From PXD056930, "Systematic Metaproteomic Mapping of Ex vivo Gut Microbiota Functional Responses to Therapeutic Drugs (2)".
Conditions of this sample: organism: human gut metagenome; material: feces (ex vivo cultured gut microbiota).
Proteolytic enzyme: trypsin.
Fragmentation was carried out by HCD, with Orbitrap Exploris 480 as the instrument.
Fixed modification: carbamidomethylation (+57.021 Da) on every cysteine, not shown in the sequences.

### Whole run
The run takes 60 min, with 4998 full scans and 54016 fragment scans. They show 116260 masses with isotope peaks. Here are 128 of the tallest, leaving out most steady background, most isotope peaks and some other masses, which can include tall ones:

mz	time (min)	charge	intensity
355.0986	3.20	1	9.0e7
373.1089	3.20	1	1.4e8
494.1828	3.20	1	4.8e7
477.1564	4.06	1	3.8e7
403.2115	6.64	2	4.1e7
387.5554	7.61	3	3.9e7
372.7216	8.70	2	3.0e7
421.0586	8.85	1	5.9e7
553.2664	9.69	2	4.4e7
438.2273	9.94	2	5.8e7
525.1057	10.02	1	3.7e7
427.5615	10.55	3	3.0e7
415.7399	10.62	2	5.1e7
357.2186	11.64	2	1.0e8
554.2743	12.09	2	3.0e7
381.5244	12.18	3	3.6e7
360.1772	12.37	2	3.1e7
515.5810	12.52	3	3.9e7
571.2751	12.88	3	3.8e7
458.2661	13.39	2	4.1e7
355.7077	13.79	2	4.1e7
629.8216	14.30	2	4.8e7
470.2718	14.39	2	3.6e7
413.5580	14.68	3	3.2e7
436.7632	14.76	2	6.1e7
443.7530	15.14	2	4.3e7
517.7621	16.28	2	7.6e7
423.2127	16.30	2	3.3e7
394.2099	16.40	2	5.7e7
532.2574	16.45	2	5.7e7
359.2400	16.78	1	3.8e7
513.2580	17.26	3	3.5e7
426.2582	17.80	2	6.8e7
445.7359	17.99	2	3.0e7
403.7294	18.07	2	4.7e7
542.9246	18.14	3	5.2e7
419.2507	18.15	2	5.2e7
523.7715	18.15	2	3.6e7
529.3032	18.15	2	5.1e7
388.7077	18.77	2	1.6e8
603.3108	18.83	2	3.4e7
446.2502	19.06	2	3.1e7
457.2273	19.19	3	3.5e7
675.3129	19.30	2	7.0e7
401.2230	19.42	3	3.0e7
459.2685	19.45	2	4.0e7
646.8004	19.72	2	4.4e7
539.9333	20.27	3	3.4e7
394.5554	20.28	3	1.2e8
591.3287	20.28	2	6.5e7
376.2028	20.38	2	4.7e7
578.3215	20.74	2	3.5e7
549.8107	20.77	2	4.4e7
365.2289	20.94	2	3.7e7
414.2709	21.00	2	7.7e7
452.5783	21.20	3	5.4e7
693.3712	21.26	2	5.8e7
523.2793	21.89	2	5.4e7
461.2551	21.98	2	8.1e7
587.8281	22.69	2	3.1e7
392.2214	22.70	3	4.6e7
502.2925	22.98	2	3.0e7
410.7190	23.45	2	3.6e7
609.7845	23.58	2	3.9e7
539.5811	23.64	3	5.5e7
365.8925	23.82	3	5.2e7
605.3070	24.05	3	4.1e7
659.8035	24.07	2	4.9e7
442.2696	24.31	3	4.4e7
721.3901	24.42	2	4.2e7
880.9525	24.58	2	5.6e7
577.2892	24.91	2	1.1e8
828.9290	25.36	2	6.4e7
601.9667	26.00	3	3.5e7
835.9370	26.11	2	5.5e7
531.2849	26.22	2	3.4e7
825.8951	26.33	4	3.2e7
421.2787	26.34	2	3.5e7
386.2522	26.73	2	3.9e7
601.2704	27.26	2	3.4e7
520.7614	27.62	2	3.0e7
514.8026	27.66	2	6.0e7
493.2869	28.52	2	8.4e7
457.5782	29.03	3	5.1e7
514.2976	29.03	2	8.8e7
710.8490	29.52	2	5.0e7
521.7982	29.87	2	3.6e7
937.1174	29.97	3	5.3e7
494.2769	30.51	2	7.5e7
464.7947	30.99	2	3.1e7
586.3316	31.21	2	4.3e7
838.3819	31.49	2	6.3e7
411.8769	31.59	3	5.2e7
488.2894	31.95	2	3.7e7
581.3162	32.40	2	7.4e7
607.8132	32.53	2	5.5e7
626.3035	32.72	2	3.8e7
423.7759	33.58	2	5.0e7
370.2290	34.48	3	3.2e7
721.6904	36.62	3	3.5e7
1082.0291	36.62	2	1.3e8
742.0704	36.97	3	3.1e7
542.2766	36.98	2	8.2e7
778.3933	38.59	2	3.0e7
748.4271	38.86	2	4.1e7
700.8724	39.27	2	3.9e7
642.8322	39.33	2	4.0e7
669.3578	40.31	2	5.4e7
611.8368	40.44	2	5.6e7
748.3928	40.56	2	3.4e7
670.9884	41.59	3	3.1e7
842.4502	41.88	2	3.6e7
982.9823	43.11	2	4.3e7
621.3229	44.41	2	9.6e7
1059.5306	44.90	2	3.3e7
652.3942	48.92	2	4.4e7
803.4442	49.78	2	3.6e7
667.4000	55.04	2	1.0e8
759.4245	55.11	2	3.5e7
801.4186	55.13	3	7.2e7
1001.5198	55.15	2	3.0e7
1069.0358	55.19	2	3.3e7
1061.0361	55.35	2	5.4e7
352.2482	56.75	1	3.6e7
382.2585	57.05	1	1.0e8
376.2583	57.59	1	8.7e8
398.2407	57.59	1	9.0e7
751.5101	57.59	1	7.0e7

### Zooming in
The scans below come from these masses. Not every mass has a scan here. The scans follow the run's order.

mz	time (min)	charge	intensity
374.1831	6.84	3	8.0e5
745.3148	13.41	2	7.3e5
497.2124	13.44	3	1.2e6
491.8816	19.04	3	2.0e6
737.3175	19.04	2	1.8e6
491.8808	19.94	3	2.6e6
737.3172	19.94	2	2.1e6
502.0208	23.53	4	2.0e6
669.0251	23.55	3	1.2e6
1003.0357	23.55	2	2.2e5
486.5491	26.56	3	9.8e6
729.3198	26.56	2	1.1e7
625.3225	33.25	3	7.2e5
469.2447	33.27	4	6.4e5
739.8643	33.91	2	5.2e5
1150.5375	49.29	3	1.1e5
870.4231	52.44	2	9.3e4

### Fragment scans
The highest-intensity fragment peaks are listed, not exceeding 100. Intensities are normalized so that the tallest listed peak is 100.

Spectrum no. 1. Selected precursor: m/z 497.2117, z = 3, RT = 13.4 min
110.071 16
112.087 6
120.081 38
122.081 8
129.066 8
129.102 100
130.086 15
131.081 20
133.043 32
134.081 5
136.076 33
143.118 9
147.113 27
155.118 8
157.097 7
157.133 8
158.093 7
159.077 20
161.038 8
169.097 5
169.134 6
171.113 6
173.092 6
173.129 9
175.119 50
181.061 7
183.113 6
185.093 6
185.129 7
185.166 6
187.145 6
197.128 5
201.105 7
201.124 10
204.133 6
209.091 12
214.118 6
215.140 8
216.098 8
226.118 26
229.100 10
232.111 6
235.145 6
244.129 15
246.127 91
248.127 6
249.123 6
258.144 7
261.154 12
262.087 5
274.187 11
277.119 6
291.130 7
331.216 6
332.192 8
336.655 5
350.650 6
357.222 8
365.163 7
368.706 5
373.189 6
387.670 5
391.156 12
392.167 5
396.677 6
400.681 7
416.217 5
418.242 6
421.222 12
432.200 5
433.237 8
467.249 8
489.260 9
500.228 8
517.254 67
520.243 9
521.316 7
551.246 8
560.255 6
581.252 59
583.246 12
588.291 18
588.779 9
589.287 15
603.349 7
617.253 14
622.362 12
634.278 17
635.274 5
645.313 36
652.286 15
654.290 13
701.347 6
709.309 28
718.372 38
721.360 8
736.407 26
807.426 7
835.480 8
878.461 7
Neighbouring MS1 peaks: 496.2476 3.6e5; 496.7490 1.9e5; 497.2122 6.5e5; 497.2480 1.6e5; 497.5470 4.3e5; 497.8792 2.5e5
Candidate: DKFENM(+15.99)GACM(+15.99)VR [0.99]
Peak labels: y1 = 175.119, y2 = 274.187, y3 = 421.222, y4 = 581.252, y4(2+) = 291.130, y5 = 652.286, y6 = 709.309, b2 = 244.129, b4 = 520.243, b5 = 634.278, b6(2+) = 391.156, y1-NH3 = 158.093, y3-CH4SO = 357.222, y4-CH4SO = 517.254, y5-CH4SO = 588.291, y5-NH3 = 635.274, y6-CH4SO = 645.313, b2-H2O = 226.118, b3-H2O = 373.189, b5-NH3 = 617.253, Imm-R-NH3 = 112.087, Imm-F = 120.081, Imm-C(cam) = 133.043

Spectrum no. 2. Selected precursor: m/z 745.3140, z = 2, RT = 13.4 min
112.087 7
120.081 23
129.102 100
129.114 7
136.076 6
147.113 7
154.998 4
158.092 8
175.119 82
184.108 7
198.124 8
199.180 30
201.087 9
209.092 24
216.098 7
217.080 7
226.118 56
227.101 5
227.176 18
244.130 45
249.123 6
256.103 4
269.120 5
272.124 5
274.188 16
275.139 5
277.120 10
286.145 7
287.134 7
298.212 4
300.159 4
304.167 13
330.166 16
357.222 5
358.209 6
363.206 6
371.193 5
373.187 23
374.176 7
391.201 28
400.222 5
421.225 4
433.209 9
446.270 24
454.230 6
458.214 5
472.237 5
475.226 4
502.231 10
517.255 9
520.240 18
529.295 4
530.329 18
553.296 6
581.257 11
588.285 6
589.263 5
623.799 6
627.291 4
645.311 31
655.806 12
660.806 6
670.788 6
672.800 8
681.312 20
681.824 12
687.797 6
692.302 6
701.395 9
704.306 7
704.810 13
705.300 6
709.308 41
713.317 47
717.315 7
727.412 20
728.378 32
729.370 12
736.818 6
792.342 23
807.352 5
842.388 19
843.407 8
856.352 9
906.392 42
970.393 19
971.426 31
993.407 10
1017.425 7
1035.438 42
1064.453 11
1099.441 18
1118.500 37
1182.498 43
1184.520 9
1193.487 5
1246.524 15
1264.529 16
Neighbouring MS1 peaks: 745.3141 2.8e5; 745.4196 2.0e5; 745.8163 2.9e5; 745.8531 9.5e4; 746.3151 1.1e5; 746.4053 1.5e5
Same neutral mass as scan 1, in a different charge state and at about the same time. Recurring here: that scan's b2, b4, y1, y2, y3, y4 and y6.
Candidate: DKFENM(+15.99)GACM(+15.99)VR [0.99]
Peak labels: y1 = 175.119, y2 = 274.188, y3 = 421.225, y4 = 581.257, y6 = 709.308, y7 = 856.352, y8 = 970.393, y9 = 1099.441, y10 = 1246.524, y11(2+) = 687.797, b2 = 244.130, b3 = 391.201, b4 = 520.240, y1-NH3 = 158.092, y4-CH4SO = 517.255, y6-CH4SO = 645.311, y8-CH4SO = 906.392, y9-CH4SO = 1035.438, y11-CH4SO(2+) = 655.806, b2-H2O = 226.118, b2-NH3 = 227.101, b3-H2O = 373.187, b3-NH3 = 374.176, b4-H2O = 502.231, a3 = 363.206, prec-CH4SO(2+) = 713.317, Imm-R-NH3 = 112.087, Imm-F = 120.081, Imm-R = 129.114

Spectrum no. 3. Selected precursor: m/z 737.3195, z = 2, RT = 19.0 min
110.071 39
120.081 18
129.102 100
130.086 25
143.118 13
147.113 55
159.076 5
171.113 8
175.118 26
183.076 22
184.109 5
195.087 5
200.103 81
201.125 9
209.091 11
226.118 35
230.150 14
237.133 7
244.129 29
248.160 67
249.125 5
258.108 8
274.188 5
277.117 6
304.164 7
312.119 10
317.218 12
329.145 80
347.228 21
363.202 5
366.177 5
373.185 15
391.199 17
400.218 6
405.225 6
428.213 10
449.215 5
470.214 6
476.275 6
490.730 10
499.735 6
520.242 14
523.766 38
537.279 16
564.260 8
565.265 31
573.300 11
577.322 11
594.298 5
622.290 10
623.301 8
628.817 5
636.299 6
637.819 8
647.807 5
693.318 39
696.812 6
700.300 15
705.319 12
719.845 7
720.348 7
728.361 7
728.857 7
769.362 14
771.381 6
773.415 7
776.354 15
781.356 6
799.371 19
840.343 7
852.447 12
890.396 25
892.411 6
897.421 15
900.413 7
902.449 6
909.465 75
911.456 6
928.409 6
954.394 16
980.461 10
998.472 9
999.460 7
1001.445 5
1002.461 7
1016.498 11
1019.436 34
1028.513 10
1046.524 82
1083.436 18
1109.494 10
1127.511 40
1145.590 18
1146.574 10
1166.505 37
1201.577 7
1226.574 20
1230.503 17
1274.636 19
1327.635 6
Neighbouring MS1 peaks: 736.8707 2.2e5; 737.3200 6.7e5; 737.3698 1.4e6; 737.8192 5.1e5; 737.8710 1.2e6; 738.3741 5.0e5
Compared with scan 1, this peptide measures about 15.99 Da lighter. Recurring here: that scan's b2, b4, y1 and y2. Shifted by that mass: scan 1's y3 to 405.225, y4 to 565.265, y5 to 636.299, y6 to 693.318.
Candidate: DKFENM(+15.99)GACMVR [0.99]
Peak labels: y1 = 175.118, y2 = 274.188, y3 = 405.225, y4 = 565.265, y5 = 636.299, y6 = 693.318, y7 = 840.343, y8 = 954.394, y9 = 1083.436, y10 = 1230.503, b2 = 244.129, b3 = 391.199, b4 = 520.242, y7-CH4SO = 776.354, y8-CH4SO = 890.396, y9-CH4SO = 1019.436, y10-CH4SO = 1166.505, b2-H2O = 226.118, b3-H2O = 373.185, a3 = 363.202, prec-CH4SO(2+) = 705.319, Imm-F = 120.081
Probable co-eluting peptide: AQEVHGFQTEVTK [z=2] - y1 = 147.113, b2 = 200.103, y2 = 248.160, b3 = 329.145, y3 = 347.228, b4 = 428.213, y5 = 577.322, b6 = 622.290, b7 = 769.362, y7 = 852.447, b8 = 897.421, y8 = 909.465, b9 = 998.472, y9 = 1046.524, b10 = 1127.511, y10 = 1145.590, b11 = 1226.574, y11 = 1274.636

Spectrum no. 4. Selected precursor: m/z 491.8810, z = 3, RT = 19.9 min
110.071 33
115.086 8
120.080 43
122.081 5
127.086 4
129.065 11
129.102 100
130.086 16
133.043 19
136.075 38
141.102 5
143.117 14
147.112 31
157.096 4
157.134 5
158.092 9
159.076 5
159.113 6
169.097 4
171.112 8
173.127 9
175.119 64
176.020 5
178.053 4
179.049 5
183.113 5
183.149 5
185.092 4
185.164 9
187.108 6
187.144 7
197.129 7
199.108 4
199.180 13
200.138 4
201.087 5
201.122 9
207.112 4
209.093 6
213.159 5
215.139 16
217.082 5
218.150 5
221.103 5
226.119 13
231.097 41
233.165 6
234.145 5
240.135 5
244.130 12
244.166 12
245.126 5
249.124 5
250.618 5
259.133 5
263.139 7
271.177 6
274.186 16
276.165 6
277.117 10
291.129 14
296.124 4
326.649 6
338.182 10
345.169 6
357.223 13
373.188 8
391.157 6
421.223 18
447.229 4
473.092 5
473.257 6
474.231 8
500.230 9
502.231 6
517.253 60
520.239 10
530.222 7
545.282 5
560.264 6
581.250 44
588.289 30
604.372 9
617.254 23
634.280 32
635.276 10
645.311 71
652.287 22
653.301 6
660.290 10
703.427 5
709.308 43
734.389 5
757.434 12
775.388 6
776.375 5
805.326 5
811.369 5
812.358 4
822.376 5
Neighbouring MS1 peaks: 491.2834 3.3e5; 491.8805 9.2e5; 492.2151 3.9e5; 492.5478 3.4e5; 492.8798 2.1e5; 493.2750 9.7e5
Same neutral mass as scan 3, in a different charge state. A modification may sit on another residue here, which would move the fragments between the two sites. Recurring here: that scan's b2, b4, y1 and y2.
Candidate: DKFENMGACM(+15.99)VR [0.99]
Peak labels: y1 = 175.119, y2 = 274.186, y3 = 421.223, y4 = 581.250, y4(2+) = 291.129, y5 = 652.287, y5(2+) = 326.649, y6 = 709.308, b2 = 244.130, b4 = 520.239, b5 = 634.280, y1-NH3 = 158.092, y3-CH4SO = 357.223, y4-CH4SO = 517.253, y5-CH4SO = 588.289, y6-CH4SO = 645.311, b2-H2O = 226.119, b3-H2O = 373.188, b4-H2O = 502.231, b5-NH3 = 617.254, FEN internal = 391.157, Imm-F = 120.080, Imm-C(cam) = 133.043

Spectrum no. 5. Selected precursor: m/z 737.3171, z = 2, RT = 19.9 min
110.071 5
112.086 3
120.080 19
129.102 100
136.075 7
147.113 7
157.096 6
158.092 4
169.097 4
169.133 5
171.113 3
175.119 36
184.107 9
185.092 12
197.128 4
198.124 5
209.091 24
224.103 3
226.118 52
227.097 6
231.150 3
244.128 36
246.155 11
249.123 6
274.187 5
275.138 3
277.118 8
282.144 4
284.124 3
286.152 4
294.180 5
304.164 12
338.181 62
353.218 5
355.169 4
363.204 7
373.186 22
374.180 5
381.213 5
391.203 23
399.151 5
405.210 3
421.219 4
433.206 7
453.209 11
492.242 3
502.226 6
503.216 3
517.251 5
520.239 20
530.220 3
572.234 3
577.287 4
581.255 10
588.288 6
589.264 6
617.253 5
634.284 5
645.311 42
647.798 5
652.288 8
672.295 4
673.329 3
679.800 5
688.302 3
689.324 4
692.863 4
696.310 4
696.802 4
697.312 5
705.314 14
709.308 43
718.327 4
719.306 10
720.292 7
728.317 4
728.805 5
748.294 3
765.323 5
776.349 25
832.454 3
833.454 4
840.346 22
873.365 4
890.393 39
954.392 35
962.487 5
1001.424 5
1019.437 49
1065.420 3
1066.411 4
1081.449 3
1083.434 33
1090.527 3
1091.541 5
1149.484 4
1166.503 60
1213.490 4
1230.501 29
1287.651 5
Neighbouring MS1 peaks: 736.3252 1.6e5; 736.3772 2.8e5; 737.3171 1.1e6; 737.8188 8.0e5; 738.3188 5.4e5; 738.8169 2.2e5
The same neutral mass as scan 4, at another charge and at about the same time. Shared peaks include that scan's b4, b5, y1, y2, y3, y4, y5 and y6.
Candidate: DKFENMGACM(+15.99)VR [0.99]
Peak labels: y1 = 175.119, y2 = 274.187, y3 = 421.219, y4 = 581.255, y5 = 652.288, y6 = 709.308, y7 = 840.346, y8 = 954.392, y9 = 1083.434, y10 = 1230.501, y11(2+) = 679.800, b2 = 244.128, b4 = 520.239, b5 = 634.284, b6 = 765.323, y1-NH3 = 158.092, y4-CH4SO = 517.251, y5-CH4SO = 588.288, y6-CH4SO = 645.311, y7-CH4SO = 776.349, y8-CH4SO = 890.393, y9-CH4SO = 1019.437, y9-H2O = 1065.420, y9-NH3 = 1066.411, y10-CH4SO = 1166.503, y10-NH3 = 1213.490, y11-CH4SO(2+) = 647.798, b2-H2O = 226.118, b3-H2O = 373.186, b4-H2O = 502.226, b4-NH3 = 503.216, b5-NH3 = 617.253, b6-NH3 = 748.294, a3 = 363.204, a4 = 492.242, prec-CH4SO(2+) = 705.314, prec-H2O(2+) = 728.317, prec-NH3(2+) = 728.805, KFE internal = 405.210, Imm-R-NH3 = 112.086, Imm-F = 120.080

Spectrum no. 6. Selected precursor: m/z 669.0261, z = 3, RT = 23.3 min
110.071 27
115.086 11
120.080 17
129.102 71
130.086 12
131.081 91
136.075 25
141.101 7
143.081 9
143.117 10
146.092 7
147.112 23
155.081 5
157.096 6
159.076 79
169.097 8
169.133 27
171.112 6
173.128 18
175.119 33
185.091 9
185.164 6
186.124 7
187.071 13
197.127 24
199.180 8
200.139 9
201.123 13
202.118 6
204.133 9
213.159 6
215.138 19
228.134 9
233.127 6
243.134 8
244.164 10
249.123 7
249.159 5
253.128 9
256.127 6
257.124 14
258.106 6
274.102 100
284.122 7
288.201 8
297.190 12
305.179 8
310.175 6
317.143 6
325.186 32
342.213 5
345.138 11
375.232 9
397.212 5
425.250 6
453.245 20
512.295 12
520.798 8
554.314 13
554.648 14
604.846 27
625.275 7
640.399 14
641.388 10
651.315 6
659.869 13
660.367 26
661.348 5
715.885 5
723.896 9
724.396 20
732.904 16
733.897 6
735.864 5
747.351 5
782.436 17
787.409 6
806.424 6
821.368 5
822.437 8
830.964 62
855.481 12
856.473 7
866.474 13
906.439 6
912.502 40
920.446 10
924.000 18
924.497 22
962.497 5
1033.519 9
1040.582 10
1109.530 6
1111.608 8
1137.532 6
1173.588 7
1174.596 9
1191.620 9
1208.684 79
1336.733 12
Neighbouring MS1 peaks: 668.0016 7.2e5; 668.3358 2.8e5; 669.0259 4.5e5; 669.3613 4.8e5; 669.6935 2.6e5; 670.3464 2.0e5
Candidate: SADAPVQQPAKGPFVHSLR [0.99]
Peak labels: y1 = 175.119, y2 = 288.201, y3 = 375.232, y4 = 512.295, y7 = 855.481, y8 = 912.502, y9(2+) = 520.798, y11 = 1208.684, y11(2+) = 604.846, y12 = 1336.733, y13(2+) = 732.904, y14(2+) = 782.436, y15(2+) = 830.964, y16(2+) = 866.474, y17(2+) = 924.000, b2 = 159.076, b3 = 274.102, b4 = 345.138, y12-H2O(2+) = 659.869, y12-NH3(2+) = 660.367, y13-H2O(2+) = 723.896, y13-NH3(2+) = 724.396, a2 = 131.081, a4 = 317.143, AP-CO internal = 141.101, GP internal = 155.081, AP internal = 169.097, PV-CO internal = 169.133, SL-CO internal = 173.128, KG internal = 186.124, AD internal = 187.071, PV internal = 197.127, AK internal = 200.139, SL internal = 201.123, VQ internal = 228.134, QQ internal = 257.124, ADA internal = 258.106, DAP internal = 284.122, PAK internal = 297.190, PVQ internal = 325.186, QPAK internal = 425.250, PVQQ internal = 453.245, Imm-H = 110.071, Imm-F = 120.080, y17(2+) M+1 = 924.497

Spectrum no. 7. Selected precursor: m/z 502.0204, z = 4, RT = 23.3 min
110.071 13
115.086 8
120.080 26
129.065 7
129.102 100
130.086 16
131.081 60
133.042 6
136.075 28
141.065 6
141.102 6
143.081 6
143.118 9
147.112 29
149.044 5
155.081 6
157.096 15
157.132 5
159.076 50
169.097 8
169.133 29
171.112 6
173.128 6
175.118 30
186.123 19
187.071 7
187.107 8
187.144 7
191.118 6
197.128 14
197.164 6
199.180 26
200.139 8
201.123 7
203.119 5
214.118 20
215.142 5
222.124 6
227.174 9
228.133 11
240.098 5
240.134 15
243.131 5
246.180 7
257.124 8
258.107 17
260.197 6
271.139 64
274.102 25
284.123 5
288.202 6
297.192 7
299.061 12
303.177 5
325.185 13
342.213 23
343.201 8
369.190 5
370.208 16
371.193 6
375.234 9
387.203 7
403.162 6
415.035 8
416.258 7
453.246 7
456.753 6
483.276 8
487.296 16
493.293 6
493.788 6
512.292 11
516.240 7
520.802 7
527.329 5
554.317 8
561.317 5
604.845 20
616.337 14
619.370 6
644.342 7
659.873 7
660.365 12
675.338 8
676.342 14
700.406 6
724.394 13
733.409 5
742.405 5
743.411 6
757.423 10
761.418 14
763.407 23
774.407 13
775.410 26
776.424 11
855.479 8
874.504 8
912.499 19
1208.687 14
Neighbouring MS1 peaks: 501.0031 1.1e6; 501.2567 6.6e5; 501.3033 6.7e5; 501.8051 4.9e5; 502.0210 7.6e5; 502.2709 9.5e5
The same neutral mass as scan 6, at another charge and at about the same time. The peaks in common include that scan's y2, y3, y4, y7, y8, y9(2+), y11 and y11(2+).
Candidate: SADAPVQQPAKGPFVHSLR [0.99]
Peak labels: y1 = 175.118, y2 = 288.202, y3 = 375.234, y4 = 512.292, y7 = 855.479, y8 = 912.499, y8(2+) = 456.753, y9(2+) = 520.802, y11 = 1208.687, y11(2+) = 604.845, y15(3+) = 554.317, y17(3+) = 616.337, b2 = 159.076, b3 = 274.102, y12-H2O(2+) = 659.873, y12-NH3(2+) = 660.365, y13-NH3(2+) = 724.394, b2-H2O = 141.065, a2 = 131.081, ADA internal = 258.107, DAP internal = 284.123, PAK internal = 297.192, PVQ internal = 325.185, PVQQ internal = 453.246, Imm-H = 110.071, Imm-F = 120.080

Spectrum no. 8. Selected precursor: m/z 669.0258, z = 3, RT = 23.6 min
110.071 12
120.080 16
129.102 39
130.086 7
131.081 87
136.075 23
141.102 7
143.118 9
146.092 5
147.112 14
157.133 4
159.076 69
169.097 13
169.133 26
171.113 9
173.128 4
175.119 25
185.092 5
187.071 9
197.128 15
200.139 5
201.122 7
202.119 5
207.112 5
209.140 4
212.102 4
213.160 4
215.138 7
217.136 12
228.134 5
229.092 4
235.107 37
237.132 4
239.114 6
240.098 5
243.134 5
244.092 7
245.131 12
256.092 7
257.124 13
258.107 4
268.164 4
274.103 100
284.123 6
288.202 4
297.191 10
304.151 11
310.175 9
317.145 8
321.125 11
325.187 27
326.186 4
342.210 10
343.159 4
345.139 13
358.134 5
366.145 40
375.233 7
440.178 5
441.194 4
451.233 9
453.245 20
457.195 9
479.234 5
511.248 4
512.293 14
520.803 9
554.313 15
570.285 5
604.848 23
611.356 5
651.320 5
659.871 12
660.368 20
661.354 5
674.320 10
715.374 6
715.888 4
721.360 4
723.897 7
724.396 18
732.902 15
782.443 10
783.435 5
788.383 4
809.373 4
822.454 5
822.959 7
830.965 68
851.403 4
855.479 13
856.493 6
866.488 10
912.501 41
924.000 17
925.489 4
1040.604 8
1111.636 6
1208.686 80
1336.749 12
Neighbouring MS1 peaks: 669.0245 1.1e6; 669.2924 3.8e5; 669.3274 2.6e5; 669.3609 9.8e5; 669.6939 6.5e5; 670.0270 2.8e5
The same precursor as scan 6 and at about the same time. Shared peaks include scan 6's y11, y11(2+), y12, y13(2+), y14(2+), y15(2+), y16(2+) and y17(2+).
Candidate: SADAPVQQPAKGPFVHSLR [0.99]
Peak labels: y1 = 175.119, y2 = 288.202, y3 = 375.233, y4 = 512.293, y5 = 611.356, y7 = 855.479, y8 = 912.501, y9 = 1040.604, y9(2+) = 520.803, y10 = 1111.636, y11 = 1208.686, y11(2+) = 604.848, y12 = 1336.749, y13(2+) = 732.902, y14(2+) = 782.443, y15(2+) = 830.965, y16(2+) = 866.488, y17(2+) = 924.000, b2 = 159.076, b3 = 274.103, b4 = 345.139, y12-H2O(2+) = 659.871, y12-NH3(2+) = 660.368, y13-H2O(2+) = 723.897, y13-NH3(2+) = 724.396, y15-NH3(2+) = 822.454, b3-H2O = 256.092, a2 = 131.081, a4 = 317.145, AP-CO internal = 141.102, AP internal = 169.097, PV-CO internal = 169.133, SL-CO internal = 173.128, AD internal = 187.071, PV internal = 197.128, AK internal = 200.139, SL internal = 201.122, VQ internal = 228.134, QQ internal = 257.124, ADA internal = 258.107, APV internal = 268.164, DAP internal = 284.123, PAK internal = 297.191, PVQ internal = 325.187, PVQQ internal = 453.245, Imm-H = 110.071, Imm-F = 120.080, y15-NH3(2+) M+1 = 822.959

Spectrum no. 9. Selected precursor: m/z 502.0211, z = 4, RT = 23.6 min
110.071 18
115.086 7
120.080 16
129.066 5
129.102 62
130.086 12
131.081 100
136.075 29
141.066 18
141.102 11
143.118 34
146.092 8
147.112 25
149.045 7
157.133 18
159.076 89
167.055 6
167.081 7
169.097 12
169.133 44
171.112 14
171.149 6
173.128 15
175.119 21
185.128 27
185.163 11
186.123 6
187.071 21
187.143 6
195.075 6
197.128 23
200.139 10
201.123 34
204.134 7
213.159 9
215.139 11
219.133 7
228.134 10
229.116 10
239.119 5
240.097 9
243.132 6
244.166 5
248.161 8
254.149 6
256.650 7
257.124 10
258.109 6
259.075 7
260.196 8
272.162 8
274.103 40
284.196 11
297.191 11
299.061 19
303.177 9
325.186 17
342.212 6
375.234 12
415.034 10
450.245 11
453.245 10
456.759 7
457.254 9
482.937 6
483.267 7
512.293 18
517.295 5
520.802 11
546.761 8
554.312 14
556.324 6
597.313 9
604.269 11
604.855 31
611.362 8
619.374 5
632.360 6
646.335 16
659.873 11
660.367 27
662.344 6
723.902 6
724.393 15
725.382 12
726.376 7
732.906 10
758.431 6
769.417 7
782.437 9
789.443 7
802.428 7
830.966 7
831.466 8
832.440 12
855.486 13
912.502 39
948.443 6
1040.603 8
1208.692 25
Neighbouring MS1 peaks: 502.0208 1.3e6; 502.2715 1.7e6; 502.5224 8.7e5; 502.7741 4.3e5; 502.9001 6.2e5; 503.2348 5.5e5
The same neutral mass as scan 8, at another charge and at about the same time. The peaks in common include scan 8's y7, y8, y9, y9(2+), y11, y13(2+), y14(2+) and y15(2+).
Candidate: SADAPVQQPAKGPFVHSLR [0.99]
Peak labels: y1 = 175.119, y3 = 375.234, y4 = 512.293, y4(2+) = 256.650, y5 = 611.362, y6 = 758.431, y7 = 855.486, y8 = 912.502, y8(2+) = 456.759, y9 = 1040.603, y9(2+) = 520.802, y10(2+) = 556.324, y11 = 1208.692, y13(2+) = 732.906, y14(2+) = 782.437, y15(2+) = 830.966, y15(3+) = 554.312, b2 = 159.076, b3 = 274.103, y12-H2O(2+) = 659.873, y12-NH3(2+) = 660.367, y13-H2O(2+) = 723.902, y13-NH3(2+) = 724.393, b2-H2O = 141.066, b10-NH3 = 948.443, a2 = 131.081, AP-CO internal = 141.102, AP internal = 169.097, PV-CO internal = 169.133, SL-CO internal = 173.128, KG internal = 186.123, AD internal = 187.071, PV internal = 197.128, AK internal = 200.139, SL internal = 201.123, VQ internal = 228.134, QQ internal = 257.124, ADA internal = 258.109, PAK internal = 297.191, PVQ internal = 325.186, PVQQ internal = 453.245, Imm-H = 110.071, Imm-F = 120.080, y15(2+) M+1 = 831.466

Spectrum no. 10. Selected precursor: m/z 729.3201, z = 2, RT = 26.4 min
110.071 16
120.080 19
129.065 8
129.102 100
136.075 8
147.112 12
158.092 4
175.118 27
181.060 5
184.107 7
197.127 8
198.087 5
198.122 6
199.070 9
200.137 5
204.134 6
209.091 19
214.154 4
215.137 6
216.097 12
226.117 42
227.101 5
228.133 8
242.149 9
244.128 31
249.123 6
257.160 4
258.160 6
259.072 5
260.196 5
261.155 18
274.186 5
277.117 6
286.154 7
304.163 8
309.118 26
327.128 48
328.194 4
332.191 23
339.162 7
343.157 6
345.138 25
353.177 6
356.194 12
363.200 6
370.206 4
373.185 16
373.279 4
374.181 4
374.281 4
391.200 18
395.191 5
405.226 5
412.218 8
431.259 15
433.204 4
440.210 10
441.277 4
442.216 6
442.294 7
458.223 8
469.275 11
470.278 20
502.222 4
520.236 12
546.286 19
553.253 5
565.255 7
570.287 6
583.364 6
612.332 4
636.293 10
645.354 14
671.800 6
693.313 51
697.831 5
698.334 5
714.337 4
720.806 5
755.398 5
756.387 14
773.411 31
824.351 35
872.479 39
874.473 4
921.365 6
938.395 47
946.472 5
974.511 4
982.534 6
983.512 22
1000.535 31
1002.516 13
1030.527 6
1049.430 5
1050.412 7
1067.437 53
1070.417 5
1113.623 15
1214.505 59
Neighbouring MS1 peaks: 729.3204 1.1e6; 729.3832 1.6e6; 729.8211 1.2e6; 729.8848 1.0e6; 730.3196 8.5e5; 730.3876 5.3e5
Against scan 5, this peptide measures about 15.99 Da lighter. Shared peaks include that scan's b2, b4, y1 and y2. Shifted by that mass: that scan's y3 to 405.226, y4 to 565.255, y5 to 636.293, y6 to 693.313, y7 to 824.351.
Candidate: DKFENMGACMVR [0.99]
Peak labels: y1 = 175.118, y2 = 274.186, y3 = 405.226, y4 = 565.255, y5 = 636.293, y6 = 693.313, y7 = 824.351, y8 = 938.395, y9 = 1067.437, y10 = 1214.505, y11(2+) = 671.800, b2 = 244.128, b3 = 391.200, b4 = 520.236, y1-NH3 = 158.092, y2-NH3 = 257.160, y8-NH3 = 921.365, y9-H2O = 1049.430, y9-NH3 = 1050.412, b2-H2O = 226.117, b2-NH3 = 227.101, b3-H2O = 373.185, b4-H2O = 502.222, a3 = 363.200, prec-NH3(2+) = 720.806, Imm-F = 120.080
Probable co-eluting peptide: ESQIQVQVDVAGGK [z=2] - y1 = 147.112, y2 = 204.134, y3 = 261.155, y4 = 332.191, b3 = 345.138, y5 = 431.259, b4 = 458.223, y6 = 546.286, y7 = 645.354, y8 = 773.411, y9 = 872.479, y10 = 1000.535, y11 = 1113.623

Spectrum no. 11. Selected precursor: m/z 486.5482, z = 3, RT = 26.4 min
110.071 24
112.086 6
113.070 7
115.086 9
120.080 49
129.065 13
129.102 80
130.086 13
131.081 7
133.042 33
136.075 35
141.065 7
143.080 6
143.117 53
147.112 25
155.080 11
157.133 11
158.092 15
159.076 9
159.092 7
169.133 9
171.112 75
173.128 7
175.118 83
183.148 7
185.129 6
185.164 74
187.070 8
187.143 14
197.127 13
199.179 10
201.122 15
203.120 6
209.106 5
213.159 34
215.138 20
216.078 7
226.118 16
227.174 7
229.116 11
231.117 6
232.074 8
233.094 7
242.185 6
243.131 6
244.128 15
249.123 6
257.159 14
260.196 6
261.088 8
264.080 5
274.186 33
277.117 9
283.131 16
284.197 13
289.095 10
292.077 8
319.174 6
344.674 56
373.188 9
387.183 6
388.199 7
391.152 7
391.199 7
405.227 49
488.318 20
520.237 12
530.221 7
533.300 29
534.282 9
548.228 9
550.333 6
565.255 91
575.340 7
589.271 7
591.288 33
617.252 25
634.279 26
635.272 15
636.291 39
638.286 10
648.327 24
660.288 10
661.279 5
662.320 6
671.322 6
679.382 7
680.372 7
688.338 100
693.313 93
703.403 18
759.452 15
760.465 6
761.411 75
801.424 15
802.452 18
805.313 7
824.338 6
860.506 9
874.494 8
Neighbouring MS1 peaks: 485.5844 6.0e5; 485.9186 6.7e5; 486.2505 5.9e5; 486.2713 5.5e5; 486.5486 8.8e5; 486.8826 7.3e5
The same neutral mass as scan 10, in a different charge state and at about the same time. Shared peaks include scan 10's b3, b4, y1, y2, y3, y4, y5 and y6.
Candidate: DKFENMGACMVR [0.99]
Peak labels: y1 = 175.118, y2 = 274.186, y3 = 405.227, y3(2+) = 203.120, y4 = 565.255, y4(2+) = 283.131, y5 = 636.291, y6 = 693.313, b2 = 244.128, b3 = 391.199, b4 = 520.237, b5 = 634.279, y1-NH3 = 158.092, y2-NH3 = 257.159, y3-NH3 = 388.199, y4-NH3 = 548.228, b2-H2O = 226.118, b3-H2O = 373.188, b5-NH3 = 617.252, b7-NH3 = 805.313, GAC internal = 289.095, Imm-R-NH3 = 112.086, Imm-F = 120.080, Imm-C(cam) = 133.042
Probable co-eluting peptide: AVLPGMVER [z=2] - b2 = 171.112, b3 = 284.197, y5 = 591.288, y6 = 688.338, y7 = 801.424

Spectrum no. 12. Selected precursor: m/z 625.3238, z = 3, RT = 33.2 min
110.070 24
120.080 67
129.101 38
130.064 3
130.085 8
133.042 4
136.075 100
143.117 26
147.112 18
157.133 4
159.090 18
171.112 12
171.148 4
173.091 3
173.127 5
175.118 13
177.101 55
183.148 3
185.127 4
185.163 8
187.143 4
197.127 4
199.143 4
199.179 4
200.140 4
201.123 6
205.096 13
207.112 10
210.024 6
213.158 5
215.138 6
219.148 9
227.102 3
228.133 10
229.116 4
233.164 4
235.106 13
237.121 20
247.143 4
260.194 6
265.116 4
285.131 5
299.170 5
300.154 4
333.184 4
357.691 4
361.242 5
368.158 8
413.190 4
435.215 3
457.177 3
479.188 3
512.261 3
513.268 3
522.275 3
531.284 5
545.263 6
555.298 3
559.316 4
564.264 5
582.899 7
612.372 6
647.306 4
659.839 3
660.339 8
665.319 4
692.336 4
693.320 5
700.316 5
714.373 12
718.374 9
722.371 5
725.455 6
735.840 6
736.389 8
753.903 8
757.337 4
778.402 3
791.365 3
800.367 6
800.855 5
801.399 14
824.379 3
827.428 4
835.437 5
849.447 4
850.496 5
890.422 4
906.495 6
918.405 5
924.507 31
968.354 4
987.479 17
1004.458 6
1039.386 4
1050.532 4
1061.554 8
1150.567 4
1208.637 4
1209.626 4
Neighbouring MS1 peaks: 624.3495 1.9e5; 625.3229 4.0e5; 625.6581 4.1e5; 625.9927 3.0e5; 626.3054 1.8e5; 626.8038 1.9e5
Candidate: GFYAVQFHPEVTHTLK [0.99]
Peak labels: y1 = 147.112, y2 = 260.194, y3 = 361.242, y8 = 924.507, y9 = 1061.554, y9(2+) = 531.284, y10 = 1208.637, y12(2+) = 718.374, y13(2+) = 753.903, y14(2+) = 835.437, b2 = 205.096, b3 = 368.158, y1-H2O = 129.101, y1-NH3 = 130.085, y8-H2O = 906.495, y9-H2O(2+) = 522.275, y11-H2O(2+) = 659.839, y11-NH3(2+) = 660.339, a2 = 177.101, AV-CO internal = 143.117, AV internal = 171.112, VT-CO internal = 173.127, TL-CO internal = 187.143, TL-H2O internal = 197.127, VT internal = 201.123, YA-CO internal = 207.112, TL internal = 215.138, PE internal = 227.102, VQ internal = 228.133, EV internal = 229.116, YA internal = 235.106, FH internal = 285.131, AVQ internal = 299.170, QFH internal = 413.190, VQFH internal = 512.261, PEVTHT internal = 665.319, Imm-H = 110.070, Imm-F = 120.080, Imm-Y = 136.075

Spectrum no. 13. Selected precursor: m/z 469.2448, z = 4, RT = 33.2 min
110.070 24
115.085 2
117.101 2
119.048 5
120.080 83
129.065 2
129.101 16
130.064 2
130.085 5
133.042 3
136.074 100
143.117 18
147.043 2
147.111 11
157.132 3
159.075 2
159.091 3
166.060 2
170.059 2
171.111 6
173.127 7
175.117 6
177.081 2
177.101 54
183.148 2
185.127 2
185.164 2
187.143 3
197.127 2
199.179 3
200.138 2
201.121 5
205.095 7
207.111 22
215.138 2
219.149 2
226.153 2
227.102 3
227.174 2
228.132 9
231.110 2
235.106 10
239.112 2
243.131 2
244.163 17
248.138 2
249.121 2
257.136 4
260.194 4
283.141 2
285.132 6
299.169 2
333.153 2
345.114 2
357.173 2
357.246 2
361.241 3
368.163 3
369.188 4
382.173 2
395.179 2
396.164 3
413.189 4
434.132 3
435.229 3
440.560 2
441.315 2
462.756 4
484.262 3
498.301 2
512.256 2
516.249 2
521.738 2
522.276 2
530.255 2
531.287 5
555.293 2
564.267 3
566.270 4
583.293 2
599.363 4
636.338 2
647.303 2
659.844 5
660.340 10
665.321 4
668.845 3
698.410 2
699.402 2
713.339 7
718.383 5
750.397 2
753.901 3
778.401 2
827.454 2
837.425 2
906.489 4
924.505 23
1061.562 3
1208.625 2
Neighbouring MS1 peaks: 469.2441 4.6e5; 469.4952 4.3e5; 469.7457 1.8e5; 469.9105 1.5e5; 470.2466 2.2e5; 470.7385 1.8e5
The same neutral mass as scan 12, in a different charge state and at about the same time. Shared peaks include scan 12's y2, y3, y8, y9, y9(2+), y10, y12(2+) and y13(2+).
Candidate: GFYAVQFHPEVTHTLK [0.99]
Peak labels: y1 = 147.111, y2 = 260.194, y3 = 361.241, y4 = 498.301, y6 = 698.410, y7 = 827.454, y8 = 924.505, y8(2+) = 462.756, y9 = 1061.562, y9(2+) = 531.287, y10 = 1208.625, y11(2+) = 668.845, y12(2+) = 718.383, y13(2+) = 753.901, b2 = 205.095, y1-H2O = 129.101, y1-NH3 = 130.085, y8-H2O = 906.489, y9-H2O(2+) = 522.276, y11-H2O(2+) = 659.844, y11-NH3(2+) = 660.340, a2 = 177.101, AV-CO internal = 143.117, AV internal = 171.111, VT-CO internal = 173.127, TL-CO internal = 187.143, TL-H2O internal = 197.127, VQ-CO internal = 200.138, VT internal = 201.121, YA-CO internal = 207.111, TL internal = 215.138, PE internal = 227.102, VQ internal = 228.132, YA internal = 235.106, TH internal = 239.112, FH-CO internal = 257.136, FH internal = 285.132, AVQ internal = 299.169, FYA internal = 382.173, QFH internal = 413.189, VQFH internal = 512.256, PEVTHT internal = 665.321, Imm-H = 110.070, Imm-F = 120.080, Imm-Y = 136.074

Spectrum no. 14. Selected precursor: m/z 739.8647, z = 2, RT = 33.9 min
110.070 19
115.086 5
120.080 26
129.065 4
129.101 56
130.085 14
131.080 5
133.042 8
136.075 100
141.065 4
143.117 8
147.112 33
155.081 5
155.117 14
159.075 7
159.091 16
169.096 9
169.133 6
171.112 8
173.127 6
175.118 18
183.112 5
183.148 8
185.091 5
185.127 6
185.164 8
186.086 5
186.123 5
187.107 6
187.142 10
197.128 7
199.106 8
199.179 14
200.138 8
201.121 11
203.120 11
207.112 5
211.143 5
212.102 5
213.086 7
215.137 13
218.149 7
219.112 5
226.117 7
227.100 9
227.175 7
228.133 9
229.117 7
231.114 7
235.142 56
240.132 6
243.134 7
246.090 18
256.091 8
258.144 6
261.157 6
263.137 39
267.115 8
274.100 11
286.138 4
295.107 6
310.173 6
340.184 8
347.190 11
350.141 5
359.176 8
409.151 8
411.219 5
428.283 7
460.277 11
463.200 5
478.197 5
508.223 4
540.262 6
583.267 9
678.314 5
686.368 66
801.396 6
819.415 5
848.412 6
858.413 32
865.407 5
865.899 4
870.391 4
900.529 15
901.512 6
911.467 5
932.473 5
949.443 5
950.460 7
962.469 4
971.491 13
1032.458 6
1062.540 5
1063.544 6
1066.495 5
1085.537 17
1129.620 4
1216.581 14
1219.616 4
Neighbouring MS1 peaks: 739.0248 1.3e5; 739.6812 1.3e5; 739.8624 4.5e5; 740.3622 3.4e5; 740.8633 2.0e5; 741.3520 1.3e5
Candidate: VYMNLGDPELAEK [0.99]
Peak labels: y1 = 147.112, y3 = 347.190, y4 = 460.277, y6 = 686.368, y7 = 801.396, y8 = 858.413, y9 = 971.491, y10 = 1085.537, y11 = 1216.581, b2 = 263.137, b4 = 508.223, b6 = 678.314, y1-H2O = 129.101, y1-NH3 = 130.085, y2-H2O = 258.144, a2 = 235.142, LGD internal = 286.138, PEL internal = 340.184, YMN internal = 409.151, PELA internal = 411.219, PELAE internal = 540.262, Imm-Y = 136.075

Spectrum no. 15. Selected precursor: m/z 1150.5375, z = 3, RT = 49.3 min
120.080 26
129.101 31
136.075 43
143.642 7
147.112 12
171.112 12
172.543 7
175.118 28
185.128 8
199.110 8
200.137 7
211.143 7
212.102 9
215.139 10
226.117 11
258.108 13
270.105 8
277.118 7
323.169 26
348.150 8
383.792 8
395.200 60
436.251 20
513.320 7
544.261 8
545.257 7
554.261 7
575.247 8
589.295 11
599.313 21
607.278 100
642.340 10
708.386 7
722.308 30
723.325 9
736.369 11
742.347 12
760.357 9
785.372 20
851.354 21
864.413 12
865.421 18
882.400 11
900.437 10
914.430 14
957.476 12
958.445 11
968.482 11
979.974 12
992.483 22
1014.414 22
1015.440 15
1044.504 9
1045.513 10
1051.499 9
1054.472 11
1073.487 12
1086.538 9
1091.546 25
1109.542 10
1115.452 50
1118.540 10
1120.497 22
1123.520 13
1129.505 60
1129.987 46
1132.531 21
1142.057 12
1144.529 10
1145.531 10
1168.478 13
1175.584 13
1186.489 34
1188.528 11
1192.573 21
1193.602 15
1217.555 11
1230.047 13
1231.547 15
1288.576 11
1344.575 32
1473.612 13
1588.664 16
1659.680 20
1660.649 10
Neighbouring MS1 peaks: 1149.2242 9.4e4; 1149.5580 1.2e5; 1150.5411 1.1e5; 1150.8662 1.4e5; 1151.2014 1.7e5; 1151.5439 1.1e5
Candidate: ALFEAGFQQVTPPQLYADEGTATYEDPDGYR [0.99]
Peak labels: y1 = 175.118, y3 = 395.200, y5 = 607.278, y6 = 722.308, y7 = 851.354, y8 = 1014.414, y9 = 1115.452, y10 = 1186.489, y12 = 1344.575, y13 = 1473.612, y14 = 1588.664, y15 = 1659.680, y20(2+) = 1129.505, b2 = 185.128, b6 = 589.295, b7 = 736.369, b8 = 864.413, b9 = 992.483, b10 = 1091.546, y10-H2O = 1168.478, y20-H2O(2+) = 1120.497, b11-NH3 = 1175.584, prec-H2O(3+) = 1144.529, PQ internal = 226.117, EAG internal = 258.108, PDG internal = 270.105, FE internal = 277.118, PPQ internal = 323.169, PPQL internal = 436.251, PPQLY internal = 599.313, Imm-F = 120.080, Imm-Y = 136.075

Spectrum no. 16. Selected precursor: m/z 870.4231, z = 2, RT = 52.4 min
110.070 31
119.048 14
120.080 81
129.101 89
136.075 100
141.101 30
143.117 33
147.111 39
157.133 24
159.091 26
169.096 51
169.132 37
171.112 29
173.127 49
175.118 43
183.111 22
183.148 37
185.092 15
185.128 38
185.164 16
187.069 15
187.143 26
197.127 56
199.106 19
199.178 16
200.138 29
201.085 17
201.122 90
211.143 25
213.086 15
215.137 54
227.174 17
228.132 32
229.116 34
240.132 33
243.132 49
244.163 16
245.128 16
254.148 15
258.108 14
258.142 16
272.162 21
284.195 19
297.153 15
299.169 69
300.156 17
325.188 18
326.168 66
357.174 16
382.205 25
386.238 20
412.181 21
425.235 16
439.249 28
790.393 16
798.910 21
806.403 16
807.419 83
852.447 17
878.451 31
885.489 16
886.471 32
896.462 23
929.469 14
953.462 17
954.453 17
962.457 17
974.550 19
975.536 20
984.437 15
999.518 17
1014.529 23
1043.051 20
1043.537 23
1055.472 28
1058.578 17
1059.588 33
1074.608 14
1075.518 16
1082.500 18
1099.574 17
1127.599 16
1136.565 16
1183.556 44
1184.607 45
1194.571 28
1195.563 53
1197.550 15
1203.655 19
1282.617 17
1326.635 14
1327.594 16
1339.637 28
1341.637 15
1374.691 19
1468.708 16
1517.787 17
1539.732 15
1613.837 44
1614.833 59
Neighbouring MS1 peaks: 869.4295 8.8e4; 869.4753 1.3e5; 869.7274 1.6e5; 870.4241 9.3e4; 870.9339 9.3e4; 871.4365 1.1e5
Candidate: TVAEGVTEYMAWLNR [0.99]
Peak labels: y1 = 175.118, y6 = 790.393, y7 = 953.462, y8 = 1082.500, y9 = 1183.556, y10 = 1282.617, y11 = 1339.637, y13 = 1539.732, b2 = 201.122, b3 = 272.162, b2-H2O = 183.111, b3-H2O = 254.148, a2 = 173.127, a3 = 244.163, Imm-Y = 136.075, Imm-W = 159.091

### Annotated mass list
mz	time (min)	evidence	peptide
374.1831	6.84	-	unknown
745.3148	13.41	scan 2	DKFENM(+15.99)GACM(+15.99)VR
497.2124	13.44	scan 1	DKFENM(+15.99)GACM(+15.99)VR
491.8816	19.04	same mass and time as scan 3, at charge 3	DKFENM(+15.99)GACMVR
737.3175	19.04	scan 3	DKFENM(+15.99)GACMVR
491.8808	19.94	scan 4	DKFENMGACM(+15.99)VR
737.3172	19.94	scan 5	DKFENMGACM(+15.99)VR
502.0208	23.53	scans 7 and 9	SADAPVQQPAKGPFVHSLR
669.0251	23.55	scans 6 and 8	SADAPVQQPAKGPFVHSLR
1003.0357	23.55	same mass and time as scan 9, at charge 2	SADAPVQQPAKGPFVHSLR
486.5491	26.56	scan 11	DKFENMGACMVR
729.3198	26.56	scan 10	DKFENMGACMVR
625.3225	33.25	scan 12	GFYAVQFHPEVTHTLK
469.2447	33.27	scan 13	GFYAVQFHPEVTHTLK
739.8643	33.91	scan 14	VYMNLGDPELAEK
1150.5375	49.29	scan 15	ALFEAGFQQVTPPQLYADEGTATYEDPDGYR
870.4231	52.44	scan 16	TVAEGVTEYMAWLNR